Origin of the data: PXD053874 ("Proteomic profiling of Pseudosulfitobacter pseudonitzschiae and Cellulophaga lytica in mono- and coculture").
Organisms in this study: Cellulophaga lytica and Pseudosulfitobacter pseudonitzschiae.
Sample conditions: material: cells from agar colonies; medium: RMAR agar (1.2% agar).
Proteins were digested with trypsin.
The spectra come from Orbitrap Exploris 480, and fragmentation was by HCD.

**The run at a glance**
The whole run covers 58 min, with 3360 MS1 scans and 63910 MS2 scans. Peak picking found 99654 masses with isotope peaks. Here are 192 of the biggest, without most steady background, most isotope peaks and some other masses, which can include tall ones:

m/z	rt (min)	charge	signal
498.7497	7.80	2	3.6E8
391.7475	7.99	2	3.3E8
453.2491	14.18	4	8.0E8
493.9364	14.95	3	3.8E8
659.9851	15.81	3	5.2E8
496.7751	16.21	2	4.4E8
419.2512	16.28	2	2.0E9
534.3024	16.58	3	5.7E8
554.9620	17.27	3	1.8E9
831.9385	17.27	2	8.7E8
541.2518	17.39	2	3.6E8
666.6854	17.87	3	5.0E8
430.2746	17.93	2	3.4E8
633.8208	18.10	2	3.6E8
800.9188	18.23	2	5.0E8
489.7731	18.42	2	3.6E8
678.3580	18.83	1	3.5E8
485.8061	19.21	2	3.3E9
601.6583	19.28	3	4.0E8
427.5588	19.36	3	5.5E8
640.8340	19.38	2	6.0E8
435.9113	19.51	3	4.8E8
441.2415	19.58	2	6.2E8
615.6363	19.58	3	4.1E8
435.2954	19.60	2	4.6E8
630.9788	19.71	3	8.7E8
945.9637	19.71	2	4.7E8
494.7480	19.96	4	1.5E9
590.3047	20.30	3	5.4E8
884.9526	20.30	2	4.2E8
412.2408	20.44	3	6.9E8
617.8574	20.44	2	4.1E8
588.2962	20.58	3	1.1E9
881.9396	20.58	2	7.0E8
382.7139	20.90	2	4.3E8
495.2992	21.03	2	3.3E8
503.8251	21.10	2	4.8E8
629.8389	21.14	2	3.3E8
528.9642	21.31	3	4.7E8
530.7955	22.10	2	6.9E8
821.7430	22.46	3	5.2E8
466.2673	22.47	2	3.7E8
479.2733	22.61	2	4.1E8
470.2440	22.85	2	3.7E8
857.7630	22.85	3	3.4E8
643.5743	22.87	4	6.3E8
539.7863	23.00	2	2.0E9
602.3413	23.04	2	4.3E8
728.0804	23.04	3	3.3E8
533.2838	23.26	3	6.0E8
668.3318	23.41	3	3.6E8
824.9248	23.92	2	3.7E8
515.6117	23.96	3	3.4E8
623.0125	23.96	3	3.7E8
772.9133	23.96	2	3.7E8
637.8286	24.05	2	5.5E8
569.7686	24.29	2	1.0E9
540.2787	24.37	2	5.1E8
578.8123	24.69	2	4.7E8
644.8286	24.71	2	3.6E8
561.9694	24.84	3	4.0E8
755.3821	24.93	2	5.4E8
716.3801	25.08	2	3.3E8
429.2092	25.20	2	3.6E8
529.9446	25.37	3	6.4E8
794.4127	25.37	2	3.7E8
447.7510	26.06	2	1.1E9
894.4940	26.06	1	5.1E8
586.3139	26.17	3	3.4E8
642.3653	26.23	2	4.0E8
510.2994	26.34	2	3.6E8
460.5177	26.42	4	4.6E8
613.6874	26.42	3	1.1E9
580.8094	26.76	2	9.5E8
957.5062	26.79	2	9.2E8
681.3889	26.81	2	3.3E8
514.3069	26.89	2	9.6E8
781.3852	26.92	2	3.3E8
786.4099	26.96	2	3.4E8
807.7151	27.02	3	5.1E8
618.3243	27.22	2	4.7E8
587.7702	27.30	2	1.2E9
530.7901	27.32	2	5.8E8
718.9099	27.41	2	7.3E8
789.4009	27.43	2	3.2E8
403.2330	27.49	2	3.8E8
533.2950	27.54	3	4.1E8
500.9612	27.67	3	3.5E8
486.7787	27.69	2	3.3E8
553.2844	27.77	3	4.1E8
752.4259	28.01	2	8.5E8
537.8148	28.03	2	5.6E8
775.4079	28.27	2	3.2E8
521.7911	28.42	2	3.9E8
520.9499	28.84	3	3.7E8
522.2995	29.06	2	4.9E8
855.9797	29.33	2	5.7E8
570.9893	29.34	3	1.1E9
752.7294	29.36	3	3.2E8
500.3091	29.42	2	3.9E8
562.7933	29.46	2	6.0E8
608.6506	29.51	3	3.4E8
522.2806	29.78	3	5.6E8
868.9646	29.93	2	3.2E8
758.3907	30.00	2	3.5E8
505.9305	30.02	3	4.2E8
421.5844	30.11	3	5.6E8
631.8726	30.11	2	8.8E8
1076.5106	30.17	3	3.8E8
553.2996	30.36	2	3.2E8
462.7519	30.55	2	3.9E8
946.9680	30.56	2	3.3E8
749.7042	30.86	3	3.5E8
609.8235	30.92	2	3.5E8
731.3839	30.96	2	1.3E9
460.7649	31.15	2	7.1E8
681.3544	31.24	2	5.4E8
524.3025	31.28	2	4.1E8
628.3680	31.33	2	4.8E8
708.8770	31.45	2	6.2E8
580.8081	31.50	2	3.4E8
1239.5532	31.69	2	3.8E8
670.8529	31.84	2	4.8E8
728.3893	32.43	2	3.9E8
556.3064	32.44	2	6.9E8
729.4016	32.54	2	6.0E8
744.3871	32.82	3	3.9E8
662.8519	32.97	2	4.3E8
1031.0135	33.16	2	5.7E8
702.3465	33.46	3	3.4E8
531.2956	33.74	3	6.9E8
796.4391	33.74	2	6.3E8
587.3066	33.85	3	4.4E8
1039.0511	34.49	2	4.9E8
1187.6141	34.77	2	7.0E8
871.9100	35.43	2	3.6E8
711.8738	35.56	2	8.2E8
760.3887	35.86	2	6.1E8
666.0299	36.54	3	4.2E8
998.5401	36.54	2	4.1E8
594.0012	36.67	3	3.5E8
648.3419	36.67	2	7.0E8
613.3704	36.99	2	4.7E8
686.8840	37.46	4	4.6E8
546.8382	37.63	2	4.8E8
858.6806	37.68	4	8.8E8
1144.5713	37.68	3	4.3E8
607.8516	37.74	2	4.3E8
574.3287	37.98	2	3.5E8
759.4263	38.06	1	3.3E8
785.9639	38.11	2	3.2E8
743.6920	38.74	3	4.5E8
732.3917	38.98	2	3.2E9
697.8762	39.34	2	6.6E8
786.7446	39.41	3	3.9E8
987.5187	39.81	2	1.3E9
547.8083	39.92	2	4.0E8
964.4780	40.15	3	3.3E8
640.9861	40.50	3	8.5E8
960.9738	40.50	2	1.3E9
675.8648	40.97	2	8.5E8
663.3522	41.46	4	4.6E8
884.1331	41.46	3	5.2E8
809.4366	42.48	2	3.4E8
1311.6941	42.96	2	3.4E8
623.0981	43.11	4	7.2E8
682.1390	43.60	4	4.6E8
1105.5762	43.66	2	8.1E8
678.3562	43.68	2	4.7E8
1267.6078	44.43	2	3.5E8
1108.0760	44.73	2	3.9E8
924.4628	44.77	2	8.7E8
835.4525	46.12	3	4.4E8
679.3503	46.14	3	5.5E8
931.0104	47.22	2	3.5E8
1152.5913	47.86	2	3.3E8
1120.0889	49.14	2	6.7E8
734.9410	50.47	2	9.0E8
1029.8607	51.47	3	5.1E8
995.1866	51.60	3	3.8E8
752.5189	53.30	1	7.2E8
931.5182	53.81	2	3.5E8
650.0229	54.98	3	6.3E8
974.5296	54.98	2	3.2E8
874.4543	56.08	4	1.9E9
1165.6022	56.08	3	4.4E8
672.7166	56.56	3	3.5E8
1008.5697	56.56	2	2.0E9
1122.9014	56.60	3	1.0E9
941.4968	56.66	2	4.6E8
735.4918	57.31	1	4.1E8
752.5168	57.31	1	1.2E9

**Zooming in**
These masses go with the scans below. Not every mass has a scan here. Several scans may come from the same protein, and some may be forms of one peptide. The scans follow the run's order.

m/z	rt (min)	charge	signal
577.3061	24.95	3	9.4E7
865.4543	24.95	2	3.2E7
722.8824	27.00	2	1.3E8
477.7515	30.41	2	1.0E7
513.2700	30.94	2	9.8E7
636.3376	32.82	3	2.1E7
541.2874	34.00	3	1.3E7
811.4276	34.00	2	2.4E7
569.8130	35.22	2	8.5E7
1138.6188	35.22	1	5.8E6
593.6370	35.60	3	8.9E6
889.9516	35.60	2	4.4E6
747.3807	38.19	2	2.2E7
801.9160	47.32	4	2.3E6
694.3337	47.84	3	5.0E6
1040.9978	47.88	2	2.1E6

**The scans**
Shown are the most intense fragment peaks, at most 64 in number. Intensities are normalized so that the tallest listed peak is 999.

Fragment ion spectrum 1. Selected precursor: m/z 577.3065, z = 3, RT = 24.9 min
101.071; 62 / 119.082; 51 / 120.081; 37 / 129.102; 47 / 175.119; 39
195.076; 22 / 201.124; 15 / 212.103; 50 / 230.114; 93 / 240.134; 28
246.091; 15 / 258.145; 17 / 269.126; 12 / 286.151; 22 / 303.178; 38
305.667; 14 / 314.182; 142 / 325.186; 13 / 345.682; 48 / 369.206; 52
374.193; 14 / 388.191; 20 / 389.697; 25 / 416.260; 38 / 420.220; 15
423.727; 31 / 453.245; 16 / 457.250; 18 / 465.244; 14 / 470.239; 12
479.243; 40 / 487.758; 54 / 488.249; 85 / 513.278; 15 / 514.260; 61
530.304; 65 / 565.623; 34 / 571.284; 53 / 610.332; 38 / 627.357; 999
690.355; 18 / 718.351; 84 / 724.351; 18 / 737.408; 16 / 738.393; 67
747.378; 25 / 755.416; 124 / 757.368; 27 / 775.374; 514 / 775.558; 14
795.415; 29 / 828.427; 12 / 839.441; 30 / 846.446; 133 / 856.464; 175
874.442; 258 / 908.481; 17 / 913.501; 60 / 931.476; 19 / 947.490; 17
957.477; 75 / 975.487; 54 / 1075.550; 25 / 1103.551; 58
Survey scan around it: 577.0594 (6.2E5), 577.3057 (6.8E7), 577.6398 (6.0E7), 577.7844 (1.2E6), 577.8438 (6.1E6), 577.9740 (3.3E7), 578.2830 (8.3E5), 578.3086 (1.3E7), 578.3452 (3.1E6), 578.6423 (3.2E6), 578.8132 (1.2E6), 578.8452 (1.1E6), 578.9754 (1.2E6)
Top hit: ERIDGFGVTQPNIQR
Certainty: almost certain, 99%
Source protein: Multifunctional fusion protein (secD, F0RGC4)
Fragment annotation:
101.071; 62 immonium Q / 119.082; 51 none / 120.081; 37 immonium F / 129.102; 47 none / 175.119; 39 y1
195.076; 22 none / 201.124; 15 int(VT) / 212.103; 50 int(PN) / 230.114; 93 int(TQ) / 240.134; 28 int(GVT-H2O)
246.091; 15 none / 258.145; 17 int(GVT) / 269.126; 12 b2-NH3 / 286.151; 22 b2 / 303.178; 38 y2
305.667; 14 y5-NH3++ / 314.182; 142 y5++ / 325.186; 13 int(PNI) / 345.682; 48 none / 369.206; 52 none
374.193; 14 none / 388.191; 20 b7++ / 389.697; 25 none / 416.260; 38 y3 / 420.220; 15 y7-NH3++
423.727; 31 none / 453.245; 16 int(QPNI) / 457.250; 18 none / 465.244; 14 none / 470.239; 12 none
479.243; 40 b9-H2O++ / 487.758; 54 none / 488.249; 85 b9++ / 513.278; 15 y4-NH3 / 514.260; 61 b4
530.304; 65 y4 / 565.623; 34 none / 571.284; 53 b5 / 610.332; 38 y5-NH3 / 627.357; 999 y5
690.355; 18 a6 / 718.351; 84 b6 / 724.351; 18 none / 737.408; 16 none / 738.393; 67 y6-NH3
747.378; 25 a7 / 755.416; 124 y6 / 757.368; 27 b7-H2O / 775.374; 514 b7 / 775.558; 14 none
795.415; 29 none / 828.427; 12 none / 839.441; 30 y7-NH3 / 846.446; 133 a8 / 856.464; 175 y7
874.442; 258 b8 / 908.481; 17 none / 913.501; 60 none / 931.476; 19 none / 947.490; 17 a9
957.477; 75 b9-H2O / 975.487; 54 b9 / 1075.550; 25 a10 / 1103.551; 58 b10

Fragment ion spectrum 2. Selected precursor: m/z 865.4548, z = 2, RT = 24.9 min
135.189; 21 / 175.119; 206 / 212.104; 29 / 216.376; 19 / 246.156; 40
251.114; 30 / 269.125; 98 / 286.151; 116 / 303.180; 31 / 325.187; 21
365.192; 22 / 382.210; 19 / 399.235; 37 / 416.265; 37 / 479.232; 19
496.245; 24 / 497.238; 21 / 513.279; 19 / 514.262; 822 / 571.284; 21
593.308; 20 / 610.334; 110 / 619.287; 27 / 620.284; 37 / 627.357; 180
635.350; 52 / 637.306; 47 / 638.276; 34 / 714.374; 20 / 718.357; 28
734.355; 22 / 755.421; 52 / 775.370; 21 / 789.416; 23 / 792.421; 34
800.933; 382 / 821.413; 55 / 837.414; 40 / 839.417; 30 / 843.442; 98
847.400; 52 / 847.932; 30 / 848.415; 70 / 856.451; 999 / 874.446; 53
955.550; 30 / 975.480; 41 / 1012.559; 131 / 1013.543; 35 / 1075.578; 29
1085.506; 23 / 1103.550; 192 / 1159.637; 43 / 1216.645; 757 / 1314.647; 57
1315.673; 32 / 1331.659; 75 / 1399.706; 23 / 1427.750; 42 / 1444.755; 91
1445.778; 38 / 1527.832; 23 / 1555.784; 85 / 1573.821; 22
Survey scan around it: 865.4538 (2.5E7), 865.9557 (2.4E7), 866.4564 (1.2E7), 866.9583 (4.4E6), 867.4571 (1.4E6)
Same neutral mass as scan 1, in a different charge state and at about the same time. Shared peaks include scan 1's b9, b10, y1, y2, y3, y5, y6 and y7.
Top hit: ERIDGFGVTQPNIQR
Certainty: almost certain, 99%
Source protein: Multifunctional fusion protein (secD, F0RGC4)
Fragment annotation:
135.189; 21 none / 175.119; 206 y1 / 212.104; 29 int(PN) / 216.376; 19 none / 246.156; 40 none
251.114; 30 none / 269.125; 98 b2-NH3 / 286.151; 116 b2 / 303.180; 31 y2 / 325.187; 21 int(PNI)
365.192; 22 none / 382.210; 19 b3-NH3 / 399.235; 37 b3 / 416.265; 37 y3 / 479.232; 19 none
496.245; 24 b4-H2O / 497.238; 21 b4-NH3 / 513.279; 19 y4-NH3 / 514.262; 822 b4 / 571.284; 21 b5
593.308; 20 none / 610.334; 110 y5-NH3 / 619.287; 27 none / 620.284; 37 none / 627.357; 180 y5
635.350; 52 none / 637.306; 47 none / 638.276; 34 none / 714.374; 20 b13++ / 718.357; 28 b6
734.355; 22 none / 755.421; 52 y6 / 775.370; 21 b7 / 789.416; 23 none / 792.421; 34 y14-NH3++
800.933; 382 y14++ / 821.413; 55 none / 837.414; 40 none / 839.417; 30 none / 843.442; 98 none
847.400; 52 none / 847.932; 30 none / 848.415; 70 none / 856.451; 999 y7 / 874.446; 53 b8
955.550; 30 y8 / 975.480; 41 b9 / 1012.559; 131 y9 / 1013.543; 35 none / 1075.578; 29 none
1085.506; 23 none / 1103.550; 192 b10 / 1159.637; 43 y10 / 1216.645; 757 y11 / 1314.647; 57 b12
1315.673; 32 none / 1331.659; 75 y12 / 1399.706; 23 none / 1427.750; 42 b13 / 1444.755; 91 y13
1445.778; 38 none / 1527.832; 23 none / 1555.784; 85 b14 / 1573.821; 22 none

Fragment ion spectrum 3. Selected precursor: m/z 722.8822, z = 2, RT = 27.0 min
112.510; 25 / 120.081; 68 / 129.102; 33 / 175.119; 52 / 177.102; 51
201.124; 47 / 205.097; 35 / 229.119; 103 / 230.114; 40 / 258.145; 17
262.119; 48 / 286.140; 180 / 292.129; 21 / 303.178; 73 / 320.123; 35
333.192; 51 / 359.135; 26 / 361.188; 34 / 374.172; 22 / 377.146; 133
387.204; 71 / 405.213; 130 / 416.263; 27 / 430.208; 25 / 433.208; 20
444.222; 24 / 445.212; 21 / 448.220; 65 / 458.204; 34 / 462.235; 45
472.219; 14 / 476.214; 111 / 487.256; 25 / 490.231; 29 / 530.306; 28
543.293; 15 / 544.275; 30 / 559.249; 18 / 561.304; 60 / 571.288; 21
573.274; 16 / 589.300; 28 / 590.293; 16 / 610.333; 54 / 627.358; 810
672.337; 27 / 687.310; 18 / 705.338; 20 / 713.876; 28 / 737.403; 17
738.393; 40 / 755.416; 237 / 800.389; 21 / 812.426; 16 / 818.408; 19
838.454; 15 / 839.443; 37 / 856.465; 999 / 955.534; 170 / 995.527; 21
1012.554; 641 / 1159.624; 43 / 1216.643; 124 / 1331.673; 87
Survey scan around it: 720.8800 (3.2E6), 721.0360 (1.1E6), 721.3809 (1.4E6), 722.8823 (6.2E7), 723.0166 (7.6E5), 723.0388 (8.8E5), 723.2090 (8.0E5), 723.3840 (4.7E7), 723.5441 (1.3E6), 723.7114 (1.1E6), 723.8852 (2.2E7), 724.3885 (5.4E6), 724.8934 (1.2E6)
Against scan 2, this peptide measures about 285.15 Da lighter. Recurring here: scan 2's y5, y6, y7, y8, y9, y10, y11 and y12. Moved by the same mass: scan 2's b4 to 229.119 (b2 here), b5 to 286.140 (b3 here), b6 to 433.208 (b4 here), b7 to 490.231 (b5 here), b8 to 589.300 (b6 here).
Top hit: IDGFGVTQPNIQR
Certainty: almost certain, 99%
Source protein: Multifunctional fusion protein (secD, F0RGC4)
Fragment annotation:
112.510; 25 none / 120.081; 68 immonium F / 129.102; 33 none / 175.119; 52 y1 / 177.102; 51 int(GF-CO)
201.124; 47 a2 / 205.097; 35 int(GF) / 229.119; 103 b2 / 230.114; 40 int(TQ) / 258.145; 17 a3
262.119; 48 int(GFG) / 286.140; 180 b3 / 292.129; 21 none / 303.178; 73 y2 / 320.123; 35 int(DGF)
333.192; 51 none / 359.135; 26 none / 361.188; 34 int(GFGV) / 374.172; 22 none / 377.146; 133 int(DGFG)
387.204; 71 none / 405.213; 130 a4 / 416.263; 27 y3 / 430.208; 25 none / 433.208; 20 b4
444.222; 24 none / 445.212; 21 none / 448.220; 65 none / 458.204; 34 none / 462.235; 45 a5
472.219; 14 b5-H2O / 476.214; 111 none / 487.256; 25 none / 490.231; 29 b5 / 530.306; 28 y4
543.293; 15 none / 544.275; 30 none / 559.249; 18 none / 561.304; 60 a6 / 571.288; 21 b6-H2O
573.274; 16 none / 589.300; 28 b6 / 590.293; 16 none / 610.333; 54 y5-NH3 / 627.358; 810 y5
672.337; 27 b7-H2O / 687.310; 18 none / 705.338; 20 none / 713.876; 28 p-H2O++ / 737.403; 17 none
738.393; 40 y6-NH3 / 755.416; 237 y6 / 800.389; 21 b8-H2O / 812.426; 16 none / 818.408; 19 b8
838.454; 15 y7-H2O / 839.443; 37 y7-NH3 / 856.465; 999 y7 / 955.534; 170 y8 / 995.527; 21 y9-NH3
1012.554; 641 y9 / 1159.624; 43 y10 / 1216.643; 124 y11 / 1331.673; 87 y12

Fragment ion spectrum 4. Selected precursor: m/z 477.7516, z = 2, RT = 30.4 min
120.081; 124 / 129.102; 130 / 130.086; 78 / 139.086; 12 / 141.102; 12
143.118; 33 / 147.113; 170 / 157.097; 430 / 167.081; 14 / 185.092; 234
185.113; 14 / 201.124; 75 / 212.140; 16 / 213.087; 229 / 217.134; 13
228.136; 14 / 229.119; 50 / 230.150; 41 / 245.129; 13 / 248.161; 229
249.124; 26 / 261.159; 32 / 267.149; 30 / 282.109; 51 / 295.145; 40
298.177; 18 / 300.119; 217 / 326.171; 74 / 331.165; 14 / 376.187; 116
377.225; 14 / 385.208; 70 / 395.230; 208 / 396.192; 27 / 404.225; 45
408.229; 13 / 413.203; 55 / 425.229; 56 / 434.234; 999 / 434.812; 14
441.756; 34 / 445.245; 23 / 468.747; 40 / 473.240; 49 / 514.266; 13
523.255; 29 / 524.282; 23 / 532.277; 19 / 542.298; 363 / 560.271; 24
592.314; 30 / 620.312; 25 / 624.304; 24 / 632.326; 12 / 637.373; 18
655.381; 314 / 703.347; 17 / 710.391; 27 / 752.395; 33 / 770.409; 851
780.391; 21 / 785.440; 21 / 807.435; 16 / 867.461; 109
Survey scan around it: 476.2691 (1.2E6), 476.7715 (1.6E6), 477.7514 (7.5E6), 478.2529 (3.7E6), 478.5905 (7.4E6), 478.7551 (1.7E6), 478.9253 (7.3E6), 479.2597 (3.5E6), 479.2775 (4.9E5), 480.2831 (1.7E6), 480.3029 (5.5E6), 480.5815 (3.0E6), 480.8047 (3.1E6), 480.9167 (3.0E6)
Top hit: SPDIFFTK
Certainty: almost certain, 99%
Source protein: Multifunctional fusion protein (secD, F0RGC4)
Fragment annotation:
120.081; 124 immonium F / 129.102; 130 y1-H2O / 130.086; 78 y1-NH3 / 139.086; 12 none / 141.102; 12 none
143.118; 33 none / 147.113; 170 y1 / 157.097; 430 a2 / 167.081; 14 b2-H2O / 185.092; 234 b2
185.113; 14 none / 201.124; 75 int(DI-CO) / 212.140; 16 none / 213.087; 229 int(PD) / 217.134; 13 none
228.136; 14 none / 229.119; 50 int(DI) / 230.150; 41 y2-H2O / 245.129; 13 none / 248.161; 229 y2
249.124; 26 int(FT) / 261.159; 32 int(IF) / 267.149; 30 int(FF-CO) / 282.109; 51 b3-H2O / 295.145; 40 int(FF)
298.177; 18 none / 300.119; 217 b3 / 326.171; 74 int(PDI) / 331.165; 14 none / 376.187; 116 int(DIF)
377.225; 14 none / 385.208; 70 a4 / 395.230; 208 y3 / 396.192; 27 int(FFT) / 404.225; 45 none
408.229; 13 int(IFF) / 413.203; 55 b4 / 425.229; 56 y7-H2O++ / 434.234; 999 y7++ / 434.812; 14 none
441.756; 34 none / 445.245; 23 none / 468.747; 40 p-H2O++ / 473.240; 49 int(PDIF) / 514.266; 13 none
523.255; 29 int(DIFF) / 524.282; 23 y4-H2O / 532.277; 19 a5 / 542.298; 363 y4 / 560.271; 24 b5
592.314; 30 none / 620.312; 25 int(PDIFF) / 624.304; 24 none / 632.326; 12 none / 637.373; 18 y5-H2O
655.381; 314 y5 / 703.347; 17 none / 710.391; 27 none / 752.395; 33 y6-H2O / 770.409; 851 y6
780.391; 21 none / 785.440; 21 none / 807.435; 16 none / 867.461; 109 y7

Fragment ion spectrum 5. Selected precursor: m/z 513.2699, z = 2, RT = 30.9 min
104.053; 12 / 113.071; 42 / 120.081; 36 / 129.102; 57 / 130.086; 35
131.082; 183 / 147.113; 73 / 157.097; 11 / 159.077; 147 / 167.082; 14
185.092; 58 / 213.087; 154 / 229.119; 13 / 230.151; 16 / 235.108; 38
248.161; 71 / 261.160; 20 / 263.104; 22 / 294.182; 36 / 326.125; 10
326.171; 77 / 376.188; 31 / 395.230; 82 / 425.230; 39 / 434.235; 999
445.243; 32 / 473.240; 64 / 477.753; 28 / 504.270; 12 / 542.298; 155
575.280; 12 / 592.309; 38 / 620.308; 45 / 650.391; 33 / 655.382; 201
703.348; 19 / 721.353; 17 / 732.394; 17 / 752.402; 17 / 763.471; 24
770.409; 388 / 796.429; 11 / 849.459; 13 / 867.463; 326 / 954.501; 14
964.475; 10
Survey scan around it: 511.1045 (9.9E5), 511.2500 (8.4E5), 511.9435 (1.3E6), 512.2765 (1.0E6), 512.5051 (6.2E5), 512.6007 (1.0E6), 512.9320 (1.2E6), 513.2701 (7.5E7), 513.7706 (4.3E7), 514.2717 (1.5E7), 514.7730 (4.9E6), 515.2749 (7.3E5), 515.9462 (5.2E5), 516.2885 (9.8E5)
Against scan 4, the neutral mass is about 71.04 Da heavier. Shared peaks include that scan's y1, y2, y3, y4, y5, y6, y7 and y7++.
Top hit: ASPDIFFTK
Certainty: almost certain, 99%
Source protein: Multifunctional fusion protein (secD, F0RGC4)
Fragment annotation:
104.053; 12 none / 113.071; 42 none / 120.081; 36 immonium F / 129.102; 57 y1-H2O / 130.086; 35 y1-NH3
131.082; 183 a2 / 147.113; 73 y1 / 157.097; 11 int(SP-CO) / 159.077; 147 b2 / 167.082; 14 int(SP-H2O)
185.092; 58 int(SP) / 213.087; 154 int(PD) / 229.119; 13 int(DI) / 230.151; 16 y2-H2O / 235.108; 38 none
248.161; 71 y2 / 261.160; 20 int(IF) / 263.104; 22 none / 294.182; 36 none / 326.125; 10 none
326.171; 77 int(PDI) / 376.188; 31 int(DIF) / 395.230; 82 y3 / 425.230; 39 y7-H2O++ / 434.235; 999 y7++
445.243; 32 none / 473.240; 64 int(PDIF) / 477.753; 28 y8++ / 504.270; 12 none / 542.298; 155 y4
575.280; 12 none / 592.309; 38 none / 620.308; 45 int(PDIFF) / 650.391; 33 none / 655.382; 201 y5
703.348; 19 none / 721.353; 17 int(PDIFFT) / 732.394; 17 none / 752.402; 17 y6-H2O / 763.471; 24 none
770.409; 388 y6 / 796.429; 11 none / 849.459; 13 y7-H2O / 867.463; 326 y7 / 954.501; 14 y8
964.475; 10 none

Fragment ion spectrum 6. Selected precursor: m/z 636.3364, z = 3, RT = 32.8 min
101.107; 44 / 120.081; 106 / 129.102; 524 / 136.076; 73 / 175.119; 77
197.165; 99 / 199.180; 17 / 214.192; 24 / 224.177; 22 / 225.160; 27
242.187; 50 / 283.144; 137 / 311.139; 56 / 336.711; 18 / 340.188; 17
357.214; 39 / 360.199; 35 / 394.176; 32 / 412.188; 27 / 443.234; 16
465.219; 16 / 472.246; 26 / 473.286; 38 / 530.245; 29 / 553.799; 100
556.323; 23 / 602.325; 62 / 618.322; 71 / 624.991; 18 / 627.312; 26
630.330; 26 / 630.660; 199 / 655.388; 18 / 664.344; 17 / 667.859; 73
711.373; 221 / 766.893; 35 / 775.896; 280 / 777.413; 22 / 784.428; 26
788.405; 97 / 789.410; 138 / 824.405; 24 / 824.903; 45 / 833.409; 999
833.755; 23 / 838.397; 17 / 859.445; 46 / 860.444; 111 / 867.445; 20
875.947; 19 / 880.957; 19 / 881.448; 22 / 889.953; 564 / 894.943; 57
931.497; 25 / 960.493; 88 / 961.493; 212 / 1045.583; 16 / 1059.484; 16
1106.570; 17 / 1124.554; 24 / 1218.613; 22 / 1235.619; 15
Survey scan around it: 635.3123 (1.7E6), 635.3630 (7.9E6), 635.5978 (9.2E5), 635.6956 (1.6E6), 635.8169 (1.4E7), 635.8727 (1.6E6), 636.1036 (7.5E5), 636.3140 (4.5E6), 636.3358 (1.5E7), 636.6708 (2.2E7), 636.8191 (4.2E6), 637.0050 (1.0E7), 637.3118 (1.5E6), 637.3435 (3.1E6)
Top hit: KIDESVESAFEVLRER
Certainty: almost certain, 99%
Source protein: Multifunctional fusion protein (secD, F0RGC4)
Fragment annotation:
101.107; 44 a1 / 120.081; 106 immonium F / 129.102; 524 none / 136.076; 73 none / 175.119; 77 y1
197.165; 99 none / 199.180; 17 none / 214.192; 24 a2 / 224.177; 22 b2-H2O / 225.160; 27 b2-NH3
242.187; 50 b2 / 283.144; 137 none / 311.139; 56 none / 336.711; 18 y5++ / 340.188; 17 b3-NH3
357.214; 39 b3 / 360.199; 35 none / 394.176; 32 none / 412.188; 27 none / 443.234; 16 y3-NH3
465.219; 16 none / 472.246; 26 none / 473.286; 38 none / 530.245; 29 none / 553.799; 100 y9++
556.323; 23 y4-NH3 / 602.325; 62 none / 618.322; 71 y10++ / 624.991; 18 none / 627.312; 26 none
630.330; 26 p-H2O+++ / 630.660; 199 p-NH3+++ / 655.388; 18 y5-NH3 / 664.344; 17 none / 667.859; 73 y11++
711.373; 221 y12++ / 766.893; 35 y13-H2O++ / 775.896; 280 y13++ / 777.413; 22 none / 784.428; 26 y6-NH3
788.405; 97 none / 789.410; 138 none / 824.405; 24 y14-H2O++ / 824.903; 45 y14-NH3++ / 833.409; 999 y14++
833.755; 23 none / 838.397; 17 none / 859.445; 46 none / 860.444; 111 none / 867.445; 20 none
875.947; 19 none / 880.957; 19 none / 881.448; 22 none / 889.953; 564 y15++ / 894.943; 57 none
931.497; 25 y7-NH3 / 960.493; 88 none / 961.493; 212 none / 1045.583; 16 none / 1059.484; 16 none
1106.570; 17 none / 1124.554; 24 none / 1218.613; 22 y10-NH3 / 1235.619; 15 none

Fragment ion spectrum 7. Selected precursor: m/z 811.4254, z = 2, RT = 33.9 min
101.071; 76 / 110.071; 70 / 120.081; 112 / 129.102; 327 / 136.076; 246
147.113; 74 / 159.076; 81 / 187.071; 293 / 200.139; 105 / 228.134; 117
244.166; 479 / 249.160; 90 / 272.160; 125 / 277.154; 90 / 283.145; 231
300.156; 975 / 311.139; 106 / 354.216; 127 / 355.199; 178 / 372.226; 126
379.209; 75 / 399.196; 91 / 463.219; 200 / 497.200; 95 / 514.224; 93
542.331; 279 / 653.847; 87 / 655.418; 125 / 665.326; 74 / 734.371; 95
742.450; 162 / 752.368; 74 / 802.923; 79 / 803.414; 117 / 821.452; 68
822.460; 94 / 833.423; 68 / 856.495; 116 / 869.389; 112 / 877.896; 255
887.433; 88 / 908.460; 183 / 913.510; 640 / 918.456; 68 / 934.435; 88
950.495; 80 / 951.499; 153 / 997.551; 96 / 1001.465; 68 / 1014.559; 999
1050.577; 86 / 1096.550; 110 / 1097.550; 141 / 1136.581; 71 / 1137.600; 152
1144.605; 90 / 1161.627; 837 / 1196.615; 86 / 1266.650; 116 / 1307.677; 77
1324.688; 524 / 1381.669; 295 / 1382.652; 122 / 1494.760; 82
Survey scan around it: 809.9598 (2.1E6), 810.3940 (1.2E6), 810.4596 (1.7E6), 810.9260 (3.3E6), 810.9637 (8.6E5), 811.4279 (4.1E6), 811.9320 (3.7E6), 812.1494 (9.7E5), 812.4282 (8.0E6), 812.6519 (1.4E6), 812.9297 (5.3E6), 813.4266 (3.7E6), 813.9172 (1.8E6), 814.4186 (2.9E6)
Top hit: KIDESVESAFEVLR
Certainty: about even, 60%
Source protein: Multifunctional fusion protein (secD, F0RGC4), if the peptide is right
Fragment annotation:
101.071; 76 none / 110.071; 70 none / 120.081; 112 immonium F / 129.102; 327 none / 136.076; 246 none
147.113; 74 none / 159.076; 81 none / 187.071; 293 none / 200.139; 105 none / 228.134; 117 none
244.166; 479 none / 249.160; 90 none / 272.160; 125 none / 277.154; 90 none / 283.145; 231 none
300.156; 975 none / 311.139; 106 none / 354.216; 127 none / 355.199; 178 none / 372.226; 126 none
379.209; 75 none / 399.196; 91 none / 463.219; 200 none / 497.200; 95 none / 514.224; 93 none
542.331; 279 none / 653.847; 87 none / 655.418; 125 none / 665.326; 74 none / 734.371; 95 none
742.450; 162 none / 752.368; 74 none / 802.923; 79 p-NH3++ / 803.414; 117 none / 821.452; 68 y7
822.460; 94 none / 833.423; 68 none / 856.495; 116 none / 869.389; 112 none / 877.896; 255 none
887.433; 88 none / 908.460; 183 none / 913.510; 640 none / 918.456; 68 none / 934.435; 88 none
950.495; 80 y8 / 951.499; 153 none / 997.551; 96 none / 1001.465; 68 none / 1014.559; 999 none
1050.577; 86 none / 1096.550; 110 none / 1097.550; 141 none / 1136.581; 71 y10 / 1137.600; 152 none
1144.605; 90 none / 1161.627; 837 none / 1196.615; 86 none / 1266.650; 116 none / 1307.677; 77 none
1324.688; 524 none / 1381.669; 295 none / 1382.652; 122 none / 1494.760; 82 none

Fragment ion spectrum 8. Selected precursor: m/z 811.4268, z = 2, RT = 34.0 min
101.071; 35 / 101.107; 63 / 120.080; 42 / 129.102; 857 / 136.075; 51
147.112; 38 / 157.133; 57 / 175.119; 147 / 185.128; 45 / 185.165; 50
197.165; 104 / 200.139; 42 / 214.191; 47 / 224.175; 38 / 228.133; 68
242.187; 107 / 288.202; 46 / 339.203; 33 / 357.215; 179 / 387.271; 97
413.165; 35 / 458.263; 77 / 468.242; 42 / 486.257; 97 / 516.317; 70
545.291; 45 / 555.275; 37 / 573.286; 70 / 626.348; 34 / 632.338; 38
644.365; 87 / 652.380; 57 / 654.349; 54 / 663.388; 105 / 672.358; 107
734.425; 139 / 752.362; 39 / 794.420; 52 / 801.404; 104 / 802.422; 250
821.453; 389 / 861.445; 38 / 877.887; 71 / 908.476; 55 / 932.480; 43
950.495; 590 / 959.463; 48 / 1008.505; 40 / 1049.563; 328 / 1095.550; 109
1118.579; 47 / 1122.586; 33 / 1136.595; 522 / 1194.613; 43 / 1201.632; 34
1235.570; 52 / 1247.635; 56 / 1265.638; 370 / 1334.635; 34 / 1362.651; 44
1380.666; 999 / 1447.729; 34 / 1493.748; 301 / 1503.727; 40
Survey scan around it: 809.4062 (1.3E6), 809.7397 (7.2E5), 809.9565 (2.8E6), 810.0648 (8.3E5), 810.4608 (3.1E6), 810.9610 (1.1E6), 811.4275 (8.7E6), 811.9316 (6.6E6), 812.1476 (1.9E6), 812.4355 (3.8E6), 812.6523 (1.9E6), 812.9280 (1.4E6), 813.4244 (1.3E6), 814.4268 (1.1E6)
Against scan 6, this peptide measures about 285.15 Da lighter. Recurring here: scan 6's b2, b3 and y1.
Top hit: KIDESVESAFEVLR
Certainty: almost certain, 99%
Source protein: Multifunctional fusion protein (secD, F0RGC4)
Fragment annotation:
101.071; 35 none / 101.107; 63 a1 / 120.080; 42 immonium F / 129.102; 857 none / 136.075; 51 none
147.112; 38 none / 157.133; 57 none / 175.119; 147 y1 / 185.128; 45 none / 185.165; 50 none
197.165; 104 none / 200.139; 42 none / 214.191; 47 a2 / 224.175; 38 b2-H2O / 228.133; 68 none
242.187; 107 b2 / 288.202; 46 y2 / 339.203; 33 b3-H2O / 357.215; 179 b3 / 387.271; 97 y3
413.165; 35 none / 458.263; 77 a4 / 468.242; 42 b4-H2O / 486.257; 97 b4 / 516.317; 70 y4
545.291; 45 a5 / 555.275; 37 b5-H2O / 573.286; 70 b5 / 626.348; 34 none / 632.338; 38 none
644.365; 87 a6 / 652.380; 57 none / 654.349; 54 b6-H2O / 663.388; 105 y5 / 672.358; 107 b6
734.425; 139 y6 / 752.362; 39 none / 794.420; 52 none / 801.404; 104 b7 / 802.422; 250 p-H2O++
821.453; 389 y7 / 861.445; 38 none / 877.887; 71 none / 908.476; 55 none / 932.480; 43 y8-H2O
950.495; 590 y8 / 959.463; 48 b9 / 1008.505; 40 none / 1049.563; 328 y9 / 1095.550; 109 none
1118.579; 47 y10-H2O / 1122.586; 33 none / 1136.595; 522 y10 / 1194.613; 43 none / 1201.632; 34 none
1235.570; 52 b11 / 1247.635; 56 y11-H2O / 1265.638; 370 y11 / 1334.635; 34 b12 / 1362.651; 44 y12-H2O
1380.666; 999 y12 / 1447.729; 34 b13 / 1493.748; 301 y13 / 1503.727; 40 none

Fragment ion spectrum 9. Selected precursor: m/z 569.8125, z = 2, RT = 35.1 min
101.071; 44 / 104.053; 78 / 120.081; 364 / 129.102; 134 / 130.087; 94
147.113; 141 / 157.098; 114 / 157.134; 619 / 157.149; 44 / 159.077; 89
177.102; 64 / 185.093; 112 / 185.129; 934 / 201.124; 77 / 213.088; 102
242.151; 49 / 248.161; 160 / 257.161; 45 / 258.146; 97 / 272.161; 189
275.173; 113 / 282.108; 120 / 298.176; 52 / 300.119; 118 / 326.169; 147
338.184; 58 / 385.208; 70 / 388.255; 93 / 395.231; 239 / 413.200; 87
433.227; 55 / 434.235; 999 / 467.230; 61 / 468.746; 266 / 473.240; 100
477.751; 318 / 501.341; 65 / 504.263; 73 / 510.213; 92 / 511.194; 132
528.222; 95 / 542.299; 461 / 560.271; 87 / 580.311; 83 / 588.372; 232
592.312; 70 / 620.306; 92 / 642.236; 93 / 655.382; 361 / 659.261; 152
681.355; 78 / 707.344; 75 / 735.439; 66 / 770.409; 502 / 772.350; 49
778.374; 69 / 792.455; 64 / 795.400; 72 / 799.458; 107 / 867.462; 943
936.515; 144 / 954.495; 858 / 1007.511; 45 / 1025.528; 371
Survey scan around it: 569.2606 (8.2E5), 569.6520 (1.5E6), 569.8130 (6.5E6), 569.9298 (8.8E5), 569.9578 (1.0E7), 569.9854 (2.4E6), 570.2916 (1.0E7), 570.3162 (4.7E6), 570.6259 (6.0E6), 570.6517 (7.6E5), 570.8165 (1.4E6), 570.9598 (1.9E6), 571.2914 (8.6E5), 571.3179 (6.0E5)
Relative to scan 5, the neutral mass is about 113.09 Da heavier. The peaks in common include that scan's y3, y4, y5, y6, y7, y7++, y8 and y8++. Shifted by that mass: that scan's b2 to 272.161 (b3 here).
Top hit: LASPDIFFTK
Certainty: almost certain, 99%
Source protein: Multifunctional fusion protein (secD, F0RGC4)
Fragment annotation:
101.071; 44 none / 104.053; 78 none / 120.081; 364 immonium F / 129.102; 134 y1-H2O / 130.087; 94 y1-NH3
147.113; 141 y1 / 157.098; 114 int(SP-CO) / 157.134; 619 a2 / 157.149; 44 none / 159.077; 89 int(AS)
177.102; 64 none / 185.093; 112 int(SP) / 185.129; 934 b2 / 201.124; 77 none / 213.088; 102 int(PD)
242.151; 49 none / 248.161; 160 y2 / 257.161; 45 none / 258.146; 97 none / 272.161; 189 b3
275.173; 113 none / 282.108; 120 int(SPD-H2O) / 298.176; 52 none / 300.119; 118 int(SPD) / 326.169; 147 int(PDI)
338.184; 58 none / 385.208; 70 none / 388.255; 93 none / 395.231; 239 y3 / 413.200; 87 none
433.227; 55 none / 434.235; 999 y7++ / 467.230; 61 none / 468.746; 266 y8-H2O++ / 473.240; 100 int(PDIF)
477.751; 318 y8++ / 501.341; 65 none / 504.263; 73 y9-H2O++ / 510.213; 92 none / 511.194; 132 none
528.222; 95 none / 542.299; 461 y4 / 560.271; 87 none / 580.311; 83 none / 588.372; 232 none
592.312; 70 none / 620.306; 92 int(PDIFF) / 642.236; 93 none / 655.382; 361 y5 / 659.261; 152 none
681.355; 78 none / 707.344; 75 none / 735.439; 66 none / 770.409; 502 y6 / 772.350; 49 none
778.374; 69 none / 792.455; 64 none / 795.400; 72 none / 799.458; 107 none / 867.462; 943 y7
936.515; 144 none / 954.495; 858 y8 / 1007.511; 45 none / 1025.528; 371 y9
Apparently also in the isolation window: QFHDMLGSGFSLIQK (3+), giving y2 275.173, y3 388.255, y4 501.341, b4 528.222, y5 588.372, b5 659.261, y6 735.439, b6 772.350, y9 936.515

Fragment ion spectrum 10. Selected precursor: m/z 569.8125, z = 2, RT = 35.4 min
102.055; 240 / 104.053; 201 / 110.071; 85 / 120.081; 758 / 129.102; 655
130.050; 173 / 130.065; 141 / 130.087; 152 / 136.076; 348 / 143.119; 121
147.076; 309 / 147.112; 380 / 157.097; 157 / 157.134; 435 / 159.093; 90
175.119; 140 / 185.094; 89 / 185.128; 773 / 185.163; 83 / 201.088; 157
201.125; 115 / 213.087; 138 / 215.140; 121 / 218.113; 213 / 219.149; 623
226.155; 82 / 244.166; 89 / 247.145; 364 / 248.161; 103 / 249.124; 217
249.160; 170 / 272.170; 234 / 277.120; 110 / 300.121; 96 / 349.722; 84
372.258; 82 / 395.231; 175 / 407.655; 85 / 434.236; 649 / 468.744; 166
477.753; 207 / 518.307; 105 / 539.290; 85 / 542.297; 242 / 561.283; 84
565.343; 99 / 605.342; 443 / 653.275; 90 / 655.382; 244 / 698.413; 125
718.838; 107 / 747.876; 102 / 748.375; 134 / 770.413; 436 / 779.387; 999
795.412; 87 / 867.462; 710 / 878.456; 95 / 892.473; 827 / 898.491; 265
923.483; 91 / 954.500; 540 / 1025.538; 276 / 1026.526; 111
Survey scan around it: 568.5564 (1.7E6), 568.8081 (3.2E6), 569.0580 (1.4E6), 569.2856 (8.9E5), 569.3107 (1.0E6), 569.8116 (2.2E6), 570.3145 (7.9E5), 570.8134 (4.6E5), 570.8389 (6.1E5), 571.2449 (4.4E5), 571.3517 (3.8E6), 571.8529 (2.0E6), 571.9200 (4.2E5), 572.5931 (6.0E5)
The same precursor as scan 9 and at about the same time. Recurring here: that scan's y4, y5, y6, y7, y7++, y8, y8++ and y9.
Top hit: LASPDIFFTK
Certainty: almost certain, 99%
Source protein: Multifunctional fusion protein (secD, F0RGC4)
Fragment annotation:
102.055; 240 none / 104.053; 201 none / 110.071; 85 none / 120.081; 758 immonium F / 129.102; 655 y1-H2O
130.050; 173 none / 130.065; 141 none / 130.087; 152 y1-NH3 / 136.076; 348 none / 143.119; 121 none
147.076; 309 none / 147.112; 380 y1 / 157.097; 157 none / 157.134; 435 a2 / 159.093; 90 none
175.119; 140 none / 185.094; 89 none / 185.128; 773 b2 / 185.163; 83 none / 201.088; 157 none
201.125; 115 none / 213.087; 138 none / 215.140; 121 none / 218.113; 213 none / 219.149; 623 none
226.155; 82 none / 244.166; 89 a3 / 247.145; 364 none / 248.161; 103 y2 / 249.124; 217 none
249.160; 170 none / 272.170; 234 none / 277.120; 110 none / 300.121; 96 int(SPD) / 349.722; 84 none
372.258; 82 none / 395.231; 175 y3 / 407.655; 85 none / 434.236; 649 y7++ / 468.744; 166 y8-H2O++
477.753; 207 y8++ / 518.307; 105 none / 539.290; 85 none / 542.297; 242 y4 / 561.283; 84 none
565.343; 99 none / 605.342; 443 none / 653.275; 90 none / 655.382; 244 y5 / 698.413; 125 none
718.838; 107 none / 747.876; 102 none / 748.375; 134 none / 770.413; 436 y6 / 779.387; 999 none
795.412; 87 none / 867.462; 710 y7 / 878.456; 95 none / 892.473; 827 none / 898.491; 265 none
923.483; 91 none / 954.500; 540 y8 / 1025.538; 276 y9 / 1026.526; 111 none

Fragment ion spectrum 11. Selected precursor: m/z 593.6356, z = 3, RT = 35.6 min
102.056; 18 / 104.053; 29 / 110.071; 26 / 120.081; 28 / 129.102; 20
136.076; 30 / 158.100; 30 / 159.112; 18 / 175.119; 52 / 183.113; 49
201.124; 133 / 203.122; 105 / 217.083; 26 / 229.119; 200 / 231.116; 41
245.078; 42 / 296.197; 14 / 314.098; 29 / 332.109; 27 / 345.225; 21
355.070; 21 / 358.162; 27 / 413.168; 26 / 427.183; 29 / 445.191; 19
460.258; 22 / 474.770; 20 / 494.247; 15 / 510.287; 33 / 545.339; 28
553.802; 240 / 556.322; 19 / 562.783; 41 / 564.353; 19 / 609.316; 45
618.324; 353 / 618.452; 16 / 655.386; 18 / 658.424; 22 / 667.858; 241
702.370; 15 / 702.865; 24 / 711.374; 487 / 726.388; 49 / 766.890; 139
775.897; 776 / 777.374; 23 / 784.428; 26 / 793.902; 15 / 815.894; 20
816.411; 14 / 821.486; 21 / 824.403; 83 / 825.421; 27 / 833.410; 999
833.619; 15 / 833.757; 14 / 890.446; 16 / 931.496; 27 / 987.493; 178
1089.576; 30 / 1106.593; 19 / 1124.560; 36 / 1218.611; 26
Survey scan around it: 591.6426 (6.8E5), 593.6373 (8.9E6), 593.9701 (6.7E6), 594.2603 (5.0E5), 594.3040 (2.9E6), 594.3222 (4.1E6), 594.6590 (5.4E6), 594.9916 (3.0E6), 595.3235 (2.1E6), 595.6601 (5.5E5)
Compared with scan 6, this peptide measures about 128.10 Da lighter. The peaks in common include scan 6's y1, y9++, y10++, y11++, y12++, y13++ and y14++. Shifted by that mass: that scan's b3 to 229.119 (b2 here).
Top hit: IDESVESAFEVLRER
Certainty: almost certain, 99%
Source protein: Multifunctional fusion protein (secD, F0RGC4)
Fragment annotation:
102.056; 18 immonium E / 104.053; 29 none / 110.071; 26 none / 120.081; 28 immonium F / 129.102; 20 none
136.076; 30 none / 158.100; 30 none / 159.112; 18 none / 175.119; 52 y1 / 183.113; 49 none
201.124; 133 a2 / 203.122; 105 none / 217.083; 26 int(ES) / 229.119; 200 b2 / 231.116; 41 none
245.078; 42 int(DE) / 296.197; 14 none / 314.098; 29 int(DES-H2O) / 332.109; 27 int(DES) / 345.225; 21 none
355.070; 21 none / 358.162; 27 b3 / 413.168; 26 none / 427.183; 29 b4-H2O / 445.191; 19 b4
460.258; 22 none / 474.770; 20 y7++ / 494.247; 15 none / 510.287; 33 y8++ / 545.339; 28 none
553.802; 240 y9++ / 556.322; 19 y4-NH3 / 562.783; 41 none / 564.353; 19 none / 609.316; 45 y10-H2O++
618.324; 353 y10++ / 618.452; 16 none / 655.386; 18 y5-NH3 / 658.424; 22 none / 667.858; 241 y11++
702.370; 15 y12-H2O++ / 702.865; 24 y12-NH3++ / 711.374; 487 y12++ / 726.388; 49 none / 766.890; 139 y13-H2O++
775.897; 776 y13++ / 777.374; 23 none / 784.428; 26 y6-NH3 / 793.902; 15 none / 815.894; 20 none
816.411; 14 none / 821.486; 21 none / 824.403; 83 y14-H2O++ / 825.421; 27 none / 833.410; 999 y14++
833.619; 15 none / 833.757; 14 none / 890.446; 16 none / 931.496; 27 y7-NH3 / 987.493; 178 none
1089.576; 30 y9-NH3 / 1106.593; 19 y9 / 1124.560; 36 none / 1218.611; 26 y10-NH3

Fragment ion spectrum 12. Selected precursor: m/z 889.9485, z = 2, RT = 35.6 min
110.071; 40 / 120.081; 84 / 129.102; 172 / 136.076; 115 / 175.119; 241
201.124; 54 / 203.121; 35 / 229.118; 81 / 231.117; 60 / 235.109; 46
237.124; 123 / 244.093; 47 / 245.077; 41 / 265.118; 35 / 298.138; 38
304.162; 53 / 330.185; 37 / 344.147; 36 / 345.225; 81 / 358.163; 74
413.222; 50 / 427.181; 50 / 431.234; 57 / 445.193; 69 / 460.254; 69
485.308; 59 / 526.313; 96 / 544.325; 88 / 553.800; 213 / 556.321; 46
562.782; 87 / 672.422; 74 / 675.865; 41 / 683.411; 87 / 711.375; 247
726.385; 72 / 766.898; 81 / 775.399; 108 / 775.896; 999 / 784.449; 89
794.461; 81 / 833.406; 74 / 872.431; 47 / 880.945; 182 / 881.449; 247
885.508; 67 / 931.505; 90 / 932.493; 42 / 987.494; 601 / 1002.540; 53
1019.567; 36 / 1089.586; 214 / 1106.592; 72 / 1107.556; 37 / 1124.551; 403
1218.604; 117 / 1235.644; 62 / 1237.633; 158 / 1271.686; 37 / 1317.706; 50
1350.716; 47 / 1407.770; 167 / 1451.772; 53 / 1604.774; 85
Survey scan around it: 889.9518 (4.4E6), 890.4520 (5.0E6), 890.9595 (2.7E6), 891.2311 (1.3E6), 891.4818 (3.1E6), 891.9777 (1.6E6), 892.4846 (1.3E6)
The same neutral mass as scan 11, at another charge and at about the same time. Recurring here: that scan's b3, b4, y1, y9, y9++, y12++, y13++ and y14++.
Top hit: IDESVESAFEVLRER
Certainty: almost certain, 99%
Source protein: Multifunctional fusion protein (secD, F0RGC4)
Fragment annotation:
110.071; 40 none / 120.081; 84 immonium F / 129.102; 172 none / 136.076; 115 none / 175.119; 241 y1
201.124; 54 a2 / 203.121; 35 none / 229.118; 81 b2 / 231.117; 60 none / 235.109; 46 none
237.124; 123 none / 244.093; 47 none / 245.077; 41 int(DE) / 265.118; 35 none / 298.138; 38 none
304.162; 53 y2 / 330.185; 37 none / 344.147; 36 none / 345.225; 81 none / 358.163; 74 b3
413.222; 50 none / 427.181; 50 b4-H2O / 431.234; 57 none / 445.193; 69 b4 / 460.254; 69 y3
485.308; 59 none / 526.313; 96 none / 544.325; 88 none / 553.800; 213 y9++ / 556.321; 46 y4-NH3
562.782; 87 none / 672.422; 74 y5 / 675.865; 41 none / 683.411; 87 none / 711.375; 247 y12++
726.385; 72 none / 766.898; 81 y13-H2O++ / 775.399; 108 none / 775.896; 999 y13++ / 784.449; 89 none
794.461; 81 none / 833.406; 74 y14++ / 872.431; 47 none / 880.945; 182 p-H2O++ / 881.449; 247 p-NH3++
885.508; 67 none / 931.505; 90 y7-NH3 / 932.493; 42 none / 987.494; 601 none / 1002.540; 53 y8-NH3
1019.567; 36 y8 / 1089.586; 214 y9-NH3 / 1106.592; 72 y9 / 1107.556; 37 none / 1124.551; 403 none
1218.604; 117 y10-NH3 / 1235.644; 62 y10 / 1237.633; 158 none / 1271.686; 37 none / 1317.706; 50 none
1350.716; 47 none / 1407.770; 167 none / 1451.772; 53 none / 1604.774; 85 b14

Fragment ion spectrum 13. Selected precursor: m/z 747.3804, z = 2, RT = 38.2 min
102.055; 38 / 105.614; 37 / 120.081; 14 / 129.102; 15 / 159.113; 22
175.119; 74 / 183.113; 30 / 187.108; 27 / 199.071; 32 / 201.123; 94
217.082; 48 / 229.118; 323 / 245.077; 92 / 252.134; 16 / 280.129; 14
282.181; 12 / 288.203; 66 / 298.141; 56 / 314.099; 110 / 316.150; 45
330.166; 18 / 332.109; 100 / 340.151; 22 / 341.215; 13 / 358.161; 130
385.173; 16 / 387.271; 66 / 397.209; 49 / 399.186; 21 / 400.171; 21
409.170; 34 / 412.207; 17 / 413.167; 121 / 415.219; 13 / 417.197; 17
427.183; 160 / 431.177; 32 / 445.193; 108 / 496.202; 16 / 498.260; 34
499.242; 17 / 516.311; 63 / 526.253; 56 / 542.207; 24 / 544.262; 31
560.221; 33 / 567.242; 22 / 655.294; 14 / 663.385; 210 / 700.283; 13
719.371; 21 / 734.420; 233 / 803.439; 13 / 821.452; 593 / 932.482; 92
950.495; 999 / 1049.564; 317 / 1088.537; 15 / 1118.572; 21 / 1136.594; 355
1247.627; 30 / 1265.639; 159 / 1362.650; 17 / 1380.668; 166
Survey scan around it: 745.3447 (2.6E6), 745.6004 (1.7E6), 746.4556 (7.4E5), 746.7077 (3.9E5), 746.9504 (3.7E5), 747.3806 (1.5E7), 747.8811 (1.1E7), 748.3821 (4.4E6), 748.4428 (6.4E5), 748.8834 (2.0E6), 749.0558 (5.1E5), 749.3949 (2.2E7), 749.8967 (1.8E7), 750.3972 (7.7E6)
Against scan 8, the neutral mass is about 128.09 Da lighter. The peaks in common include scan 8's y5, y6, y7, y8, y9, y10, y11 and y12. Shifted by that mass: that scan's b3 to 229.118 (b2 here), b4 to 358.161 (b3 here), b5 to 445.193 (b4 here), b6 to 544.262 (b5 here).
Top hit: IDESVESAFEVLR
Certainty: almost certain, 99%
Source protein: Multifunctional fusion protein (secD, F0RGC4)
Fragment annotation:
102.055; 38 immonium E / 105.614; 37 none / 120.081; 14 immonium F / 129.102; 15 none / 159.113; 22 int(SV-CO)
175.119; 74 y1 / 183.113; 30 none / 187.108; 27 int(SV) / 199.071; 32 int(ES-H2O) / 201.123; 94 a2
217.082; 48 int(ES) / 229.118; 323 b2 / 245.077; 92 int(DE) / 252.134; 16 none / 280.129; 14 none
282.181; 12 none / 288.203; 66 y2 / 298.141; 56 int(ESV-H2O) / 314.099; 110 int(DES-H2O) / 316.150; 45 int(ESV)
330.166; 18 a3 / 332.109; 100 int(DES) / 340.151; 22 b3-H2O / 341.215; 13 none / 358.161; 130 b3
385.173; 16 none / 387.271; 66 y3 / 397.209; 49 none / 399.186; 21 none / 400.171; 21 none
409.170; 34 none / 412.207; 17 none / 413.167; 121 none / 415.219; 13 none / 417.197; 17 a4
427.183; 160 b4-H2O / 431.177; 32 int(DESV) / 445.193; 108 b4 / 496.202; 16 none / 498.260; 34 none
499.242; 17 none / 516.311; 63 y4 / 526.253; 56 b5-H2O / 542.207; 24 none / 544.262; 31 b5
560.221; 33 none / 567.242; 22 none / 655.294; 14 b6-H2O / 663.385; 210 y5 / 700.283; 13 none
719.371; 21 none / 734.420; 233 y6 / 803.439; 13 y7-H2O / 821.452; 593 y7 / 932.482; 92 y8-H2O
950.495; 999 y8 / 1049.564; 317 y9 / 1088.537; 15 none / 1118.572; 21 none / 1136.594; 355 y10
1247.627; 30 y11-H2O / 1265.639; 159 y11 / 1362.650; 17 y12-H2O / 1380.668; 166 y12

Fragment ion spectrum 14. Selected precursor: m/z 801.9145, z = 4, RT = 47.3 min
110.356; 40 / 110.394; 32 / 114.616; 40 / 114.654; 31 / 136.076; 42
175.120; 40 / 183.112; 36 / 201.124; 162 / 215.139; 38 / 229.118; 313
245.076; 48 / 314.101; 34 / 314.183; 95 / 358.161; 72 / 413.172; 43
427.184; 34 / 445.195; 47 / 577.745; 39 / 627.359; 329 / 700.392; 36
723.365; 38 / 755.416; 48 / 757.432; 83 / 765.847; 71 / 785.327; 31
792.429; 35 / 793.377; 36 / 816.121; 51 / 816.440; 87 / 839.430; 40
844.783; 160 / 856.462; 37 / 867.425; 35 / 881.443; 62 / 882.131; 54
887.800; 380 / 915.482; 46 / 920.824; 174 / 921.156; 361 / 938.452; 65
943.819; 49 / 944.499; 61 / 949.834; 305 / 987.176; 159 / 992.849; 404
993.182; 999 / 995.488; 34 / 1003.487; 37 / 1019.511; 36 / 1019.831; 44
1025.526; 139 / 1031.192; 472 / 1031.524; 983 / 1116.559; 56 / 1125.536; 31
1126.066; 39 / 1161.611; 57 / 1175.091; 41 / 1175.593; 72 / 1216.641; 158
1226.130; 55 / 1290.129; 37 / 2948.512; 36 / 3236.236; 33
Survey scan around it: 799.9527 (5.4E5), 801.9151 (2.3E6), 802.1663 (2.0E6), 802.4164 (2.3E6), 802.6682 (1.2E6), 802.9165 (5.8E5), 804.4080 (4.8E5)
Compared with scan 11, the neutral mass is about 1425.74 Da heavier. Shared peaks include that scan's b2, b3, b4 and y1.
Top hit: IDESVESAFEVLRERIDGFGVTQPNIQR
Certainty: highly likely, 90%
Source protein: Multifunctional fusion protein (secD, F0RGC4)
Fragment annotation:
110.356; 40 none / 110.394; 32 none / 114.616; 40 none / 114.654; 31 none / 136.076; 42 none
175.120; 40 y1 / 183.112; 36 none / 201.124; 162 a2 / 215.139; 38 none / 229.118; 313 b2
245.076; 48 int(DE) / 314.101; 34 none / 314.183; 95 y5++ / 358.161; 72 b3 / 413.172; 43 none
427.184; 34 b4-H2O / 445.195; 47 b4 / 577.745; 39 none / 627.359; 329 y5 / 700.392; 36 none
723.365; 38 none / 755.416; 48 y6 / 757.432; 83 none / 765.847; 71 none / 785.327; 31 none
792.429; 35 y14-NH3++ / 793.377; 36 none / 816.121; 51 none / 816.440; 87 none / 839.430; 40 y7-NH3
844.783; 160 y22+++ / 856.462; 37 y7 / 867.425; 35 none / 881.443; 62 none / 882.131; 54 none
887.800; 380 y23+++ / 915.482; 46 none / 920.824; 174 y24+++ / 921.156; 361 y24+++ isotope / 938.452; 65 none
943.819; 49 none / 944.499; 61 none / 949.834; 305 y25+++ / 987.176; 159 none / 992.849; 404 y26+++
993.182; 999 y26+++ isotope / 995.488; 34 none / 1003.487; 37 none / 1019.511; 36 none / 1019.831; 44 none
1025.526; 139 none / 1031.192; 472 y27+++ / 1031.524; 983 y27+++ isotope / 1116.559; 56 b20-H2O++ / 1125.536; 31 none
1126.066; 39 none / 1161.611; 57 none / 1175.091; 41 b21++ / 1175.593; 72 b21++ isotope / 1216.641; 158 y11
1226.130; 55 none / 1290.129; 37 none / 2948.512; 36 none / 3236.236; 33 none

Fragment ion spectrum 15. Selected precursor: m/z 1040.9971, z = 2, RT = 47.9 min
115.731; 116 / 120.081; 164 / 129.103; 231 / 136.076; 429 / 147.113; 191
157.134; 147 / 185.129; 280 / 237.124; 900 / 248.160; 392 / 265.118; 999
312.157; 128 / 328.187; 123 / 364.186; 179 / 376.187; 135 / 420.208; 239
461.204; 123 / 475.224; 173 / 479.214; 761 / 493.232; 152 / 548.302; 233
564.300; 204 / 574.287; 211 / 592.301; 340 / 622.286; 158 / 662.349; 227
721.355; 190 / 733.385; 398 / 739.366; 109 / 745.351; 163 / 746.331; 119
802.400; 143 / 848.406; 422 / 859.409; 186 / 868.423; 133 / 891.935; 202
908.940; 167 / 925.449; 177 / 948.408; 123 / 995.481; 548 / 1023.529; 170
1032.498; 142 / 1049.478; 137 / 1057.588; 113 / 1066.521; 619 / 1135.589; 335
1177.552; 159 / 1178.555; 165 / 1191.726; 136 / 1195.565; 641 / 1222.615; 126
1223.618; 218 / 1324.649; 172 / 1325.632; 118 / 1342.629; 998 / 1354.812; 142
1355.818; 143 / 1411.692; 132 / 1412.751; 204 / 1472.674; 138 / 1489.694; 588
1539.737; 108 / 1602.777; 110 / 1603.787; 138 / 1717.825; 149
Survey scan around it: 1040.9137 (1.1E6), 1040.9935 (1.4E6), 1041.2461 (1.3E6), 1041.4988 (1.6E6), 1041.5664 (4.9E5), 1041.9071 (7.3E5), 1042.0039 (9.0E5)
Top hit: TYVDLFFEAFDANKGDTK
Certainty: almost certain, 99%
Source protein: Multifunctional fusion protein (secD, F0RGC4)
Fragment annotation:
115.731; 116 none / 120.081; 164 immonium F / 129.103; 231 y1-H2O / 136.076; 429 immonium Y / 147.113; 191 y1
157.134; 147 none / 185.129; 280 none / 237.124; 900 a2 / 248.160; 392 y2 / 265.118; 999 b2
312.157; 128 none / 328.187; 123 int(VDL) / 364.186; 179 b3 / 376.187; 135 int(DLF) / 420.208; 239 y4
461.204; 123 b4-H2O / 475.224; 173 none / 479.214; 761 b4 / 493.232; 152 none / 548.302; 233 y5
564.300; 204 a5 / 574.287; 211 b5-H2O / 592.301; 340 b5 / 622.286; 158 none / 662.349; 227 y6
721.355; 190 b6-H2O / 733.385; 398 y7 / 739.366; 109 b6 / 745.351; 163 y13++ / 746.331; 119 none
802.400; 143 none / 848.406; 422 y8 / 859.409; 186 y15++ / 868.423; 133 b7-H2O / 891.935; 202 none
908.940; 167 y16++ / 925.449; 177 none / 948.408; 123 none / 995.481; 548 y9 / 1023.529; 170 none
1032.498; 142 none / 1049.478; 137 y10-NH3 / 1057.588; 113 none / 1066.521; 619 y10 / 1135.589; 335 none
1177.552; 159 y11-H2O / 1178.555; 165 y11-H2O isotope / 1191.726; 136 none / 1195.565; 641 y11 / 1222.615; 126 none
1223.618; 218 none / 1324.649; 172 none / 1325.632; 118 none / 1342.629; 998 y12 / 1354.812; 142 none
1355.818; 143 none / 1411.692; 132 none / 1412.751; 204 none / 1472.674; 138 y13-NH3 / 1489.694; 588 y13
1539.737; 108 none / 1602.777; 110 y14 / 1603.787; 138 y14 isotope / 1717.825; 149 y15

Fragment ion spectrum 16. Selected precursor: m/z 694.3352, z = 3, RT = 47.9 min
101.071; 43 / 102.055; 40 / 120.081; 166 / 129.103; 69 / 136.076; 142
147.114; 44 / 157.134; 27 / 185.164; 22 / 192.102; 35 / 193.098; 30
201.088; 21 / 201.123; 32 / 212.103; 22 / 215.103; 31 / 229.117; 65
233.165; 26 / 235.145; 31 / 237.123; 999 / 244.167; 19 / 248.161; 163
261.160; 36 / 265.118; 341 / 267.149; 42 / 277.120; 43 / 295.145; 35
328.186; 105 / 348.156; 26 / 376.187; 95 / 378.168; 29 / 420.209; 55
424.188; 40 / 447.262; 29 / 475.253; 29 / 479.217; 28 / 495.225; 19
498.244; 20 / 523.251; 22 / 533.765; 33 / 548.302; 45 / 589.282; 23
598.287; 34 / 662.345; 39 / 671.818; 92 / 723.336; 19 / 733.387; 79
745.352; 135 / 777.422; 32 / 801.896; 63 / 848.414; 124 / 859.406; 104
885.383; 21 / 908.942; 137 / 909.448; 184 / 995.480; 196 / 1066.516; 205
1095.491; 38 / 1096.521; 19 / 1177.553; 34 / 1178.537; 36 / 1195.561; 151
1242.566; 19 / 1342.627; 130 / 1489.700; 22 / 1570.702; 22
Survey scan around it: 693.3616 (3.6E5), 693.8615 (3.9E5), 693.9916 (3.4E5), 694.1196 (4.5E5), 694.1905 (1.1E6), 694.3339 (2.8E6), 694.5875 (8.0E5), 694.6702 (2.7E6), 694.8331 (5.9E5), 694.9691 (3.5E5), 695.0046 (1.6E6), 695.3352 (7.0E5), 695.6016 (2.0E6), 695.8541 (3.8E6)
Same neutral mass as scan 15, at another charge and at about the same time. The peaks in common include scan 15's y9, y10, y11, y12, y13, y13++, y15++ and y16++.
Top hit: TYVDLFFEAFDANKGDTK
Certainty: almost certain, 99%
Source protein: Multifunctional fusion protein (secD, F0RGC4)
Fragment annotation:
101.071; 43 none / 102.055; 40 immonium E / 120.081; 166 immonium F / 129.103; 69 y1-H2O / 136.076; 142 immonium Y
147.114; 44 y1 / 157.134; 27 none / 185.164; 22 none / 192.102; 35 none / 193.098; 30 none
201.088; 21 int(EA) / 201.123; 32 int(DL-CO) / 212.103; 22 none / 215.103; 31 int(VD) / 229.117; 65 int(DL)
233.165; 26 int(LF-CO) / 235.145; 31 none / 237.123; 999 a2 / 244.167; 19 none / 248.161; 163 y2
261.160; 36 int(LF) / 265.118; 341 b2 / 267.149; 42 int(FF-CO) / 277.120; 43 int(FE) / 295.145; 35 int(FF)
328.186; 105 int(VDL) / 348.156; 26 int(FEA) / 376.187; 95 int(DLF) / 378.168; 29 int(YVD) / 420.209; 55 y4
424.188; 40 int(FFE) / 447.262; 29 none / 475.253; 29 int(VDLF) / 479.217; 28 b4 / 495.225; 19 int(FFEA)
498.244; 20 y9++ / 523.251; 22 none / 533.765; 33 y10++ / 548.302; 45 y5 / 589.282; 23 y11-H2O++
598.287; 34 y11++ / 662.345; 39 y6 / 671.818; 92 y12++ / 723.336; 19 none / 733.387; 79 y7
745.352; 135 y13++ / 777.422; 32 none / 801.896; 63 y14++ / 848.414; 124 y8 / 859.406; 104 y15++
885.383; 21 none / 908.942; 137 y16++ / 909.448; 184 y16++ isotope / 995.480; 196 y9 / 1066.516; 205 y10
1095.491; 38 none / 1096.521; 19 none / 1177.553; 34 y11-H2O / 1178.537; 36 y11-NH3 / 1195.561; 151 y11
1242.566; 19 none / 1342.627; 130 y12 / 1489.700; 22 y13 / 1570.702; 22 none

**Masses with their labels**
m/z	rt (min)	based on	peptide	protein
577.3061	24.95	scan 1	ERIDGFGVTQPNIQR	secD
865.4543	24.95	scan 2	ERIDGFGVTQPNIQR	secD
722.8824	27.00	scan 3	IDGFGVTQPNIQR	secD
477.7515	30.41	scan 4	SPDIFFTK	secD
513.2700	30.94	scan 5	ASPDIFFTK	secD
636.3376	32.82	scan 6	KIDESVESAFEVLRER	secD
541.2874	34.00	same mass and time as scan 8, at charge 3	KIDESVESAFEVLR	secD
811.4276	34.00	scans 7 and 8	KIDESVESAFEVLR	secD
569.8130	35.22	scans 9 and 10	LASPDIFFTK	secD
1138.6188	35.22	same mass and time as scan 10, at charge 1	LASPDIFFTK	secD
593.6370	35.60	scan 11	IDESVESAFEVLRER	secD
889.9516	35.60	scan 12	IDESVESAFEVLRER	secD
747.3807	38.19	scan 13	IDESVESAFEVLR	secD
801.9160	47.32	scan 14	IDESVESAFEVLRERIDGFGVTQPNIQR	secD
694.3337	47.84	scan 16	TYVDLFFEAFDANKGDTK	secD
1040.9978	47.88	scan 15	TYVDLFFEAFDANKGDTK	secD

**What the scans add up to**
- Scans 1, 2, 3, 4, 5, 6, 8, 9, 10, 11, 12, 13, 14, 15 and 16: 11 peptides of Multifunctional fusion protein (secD, F0RGC4). These scans cover residues 135-162 and 185-213 of its 999 residues. Scan 7 may belong here too.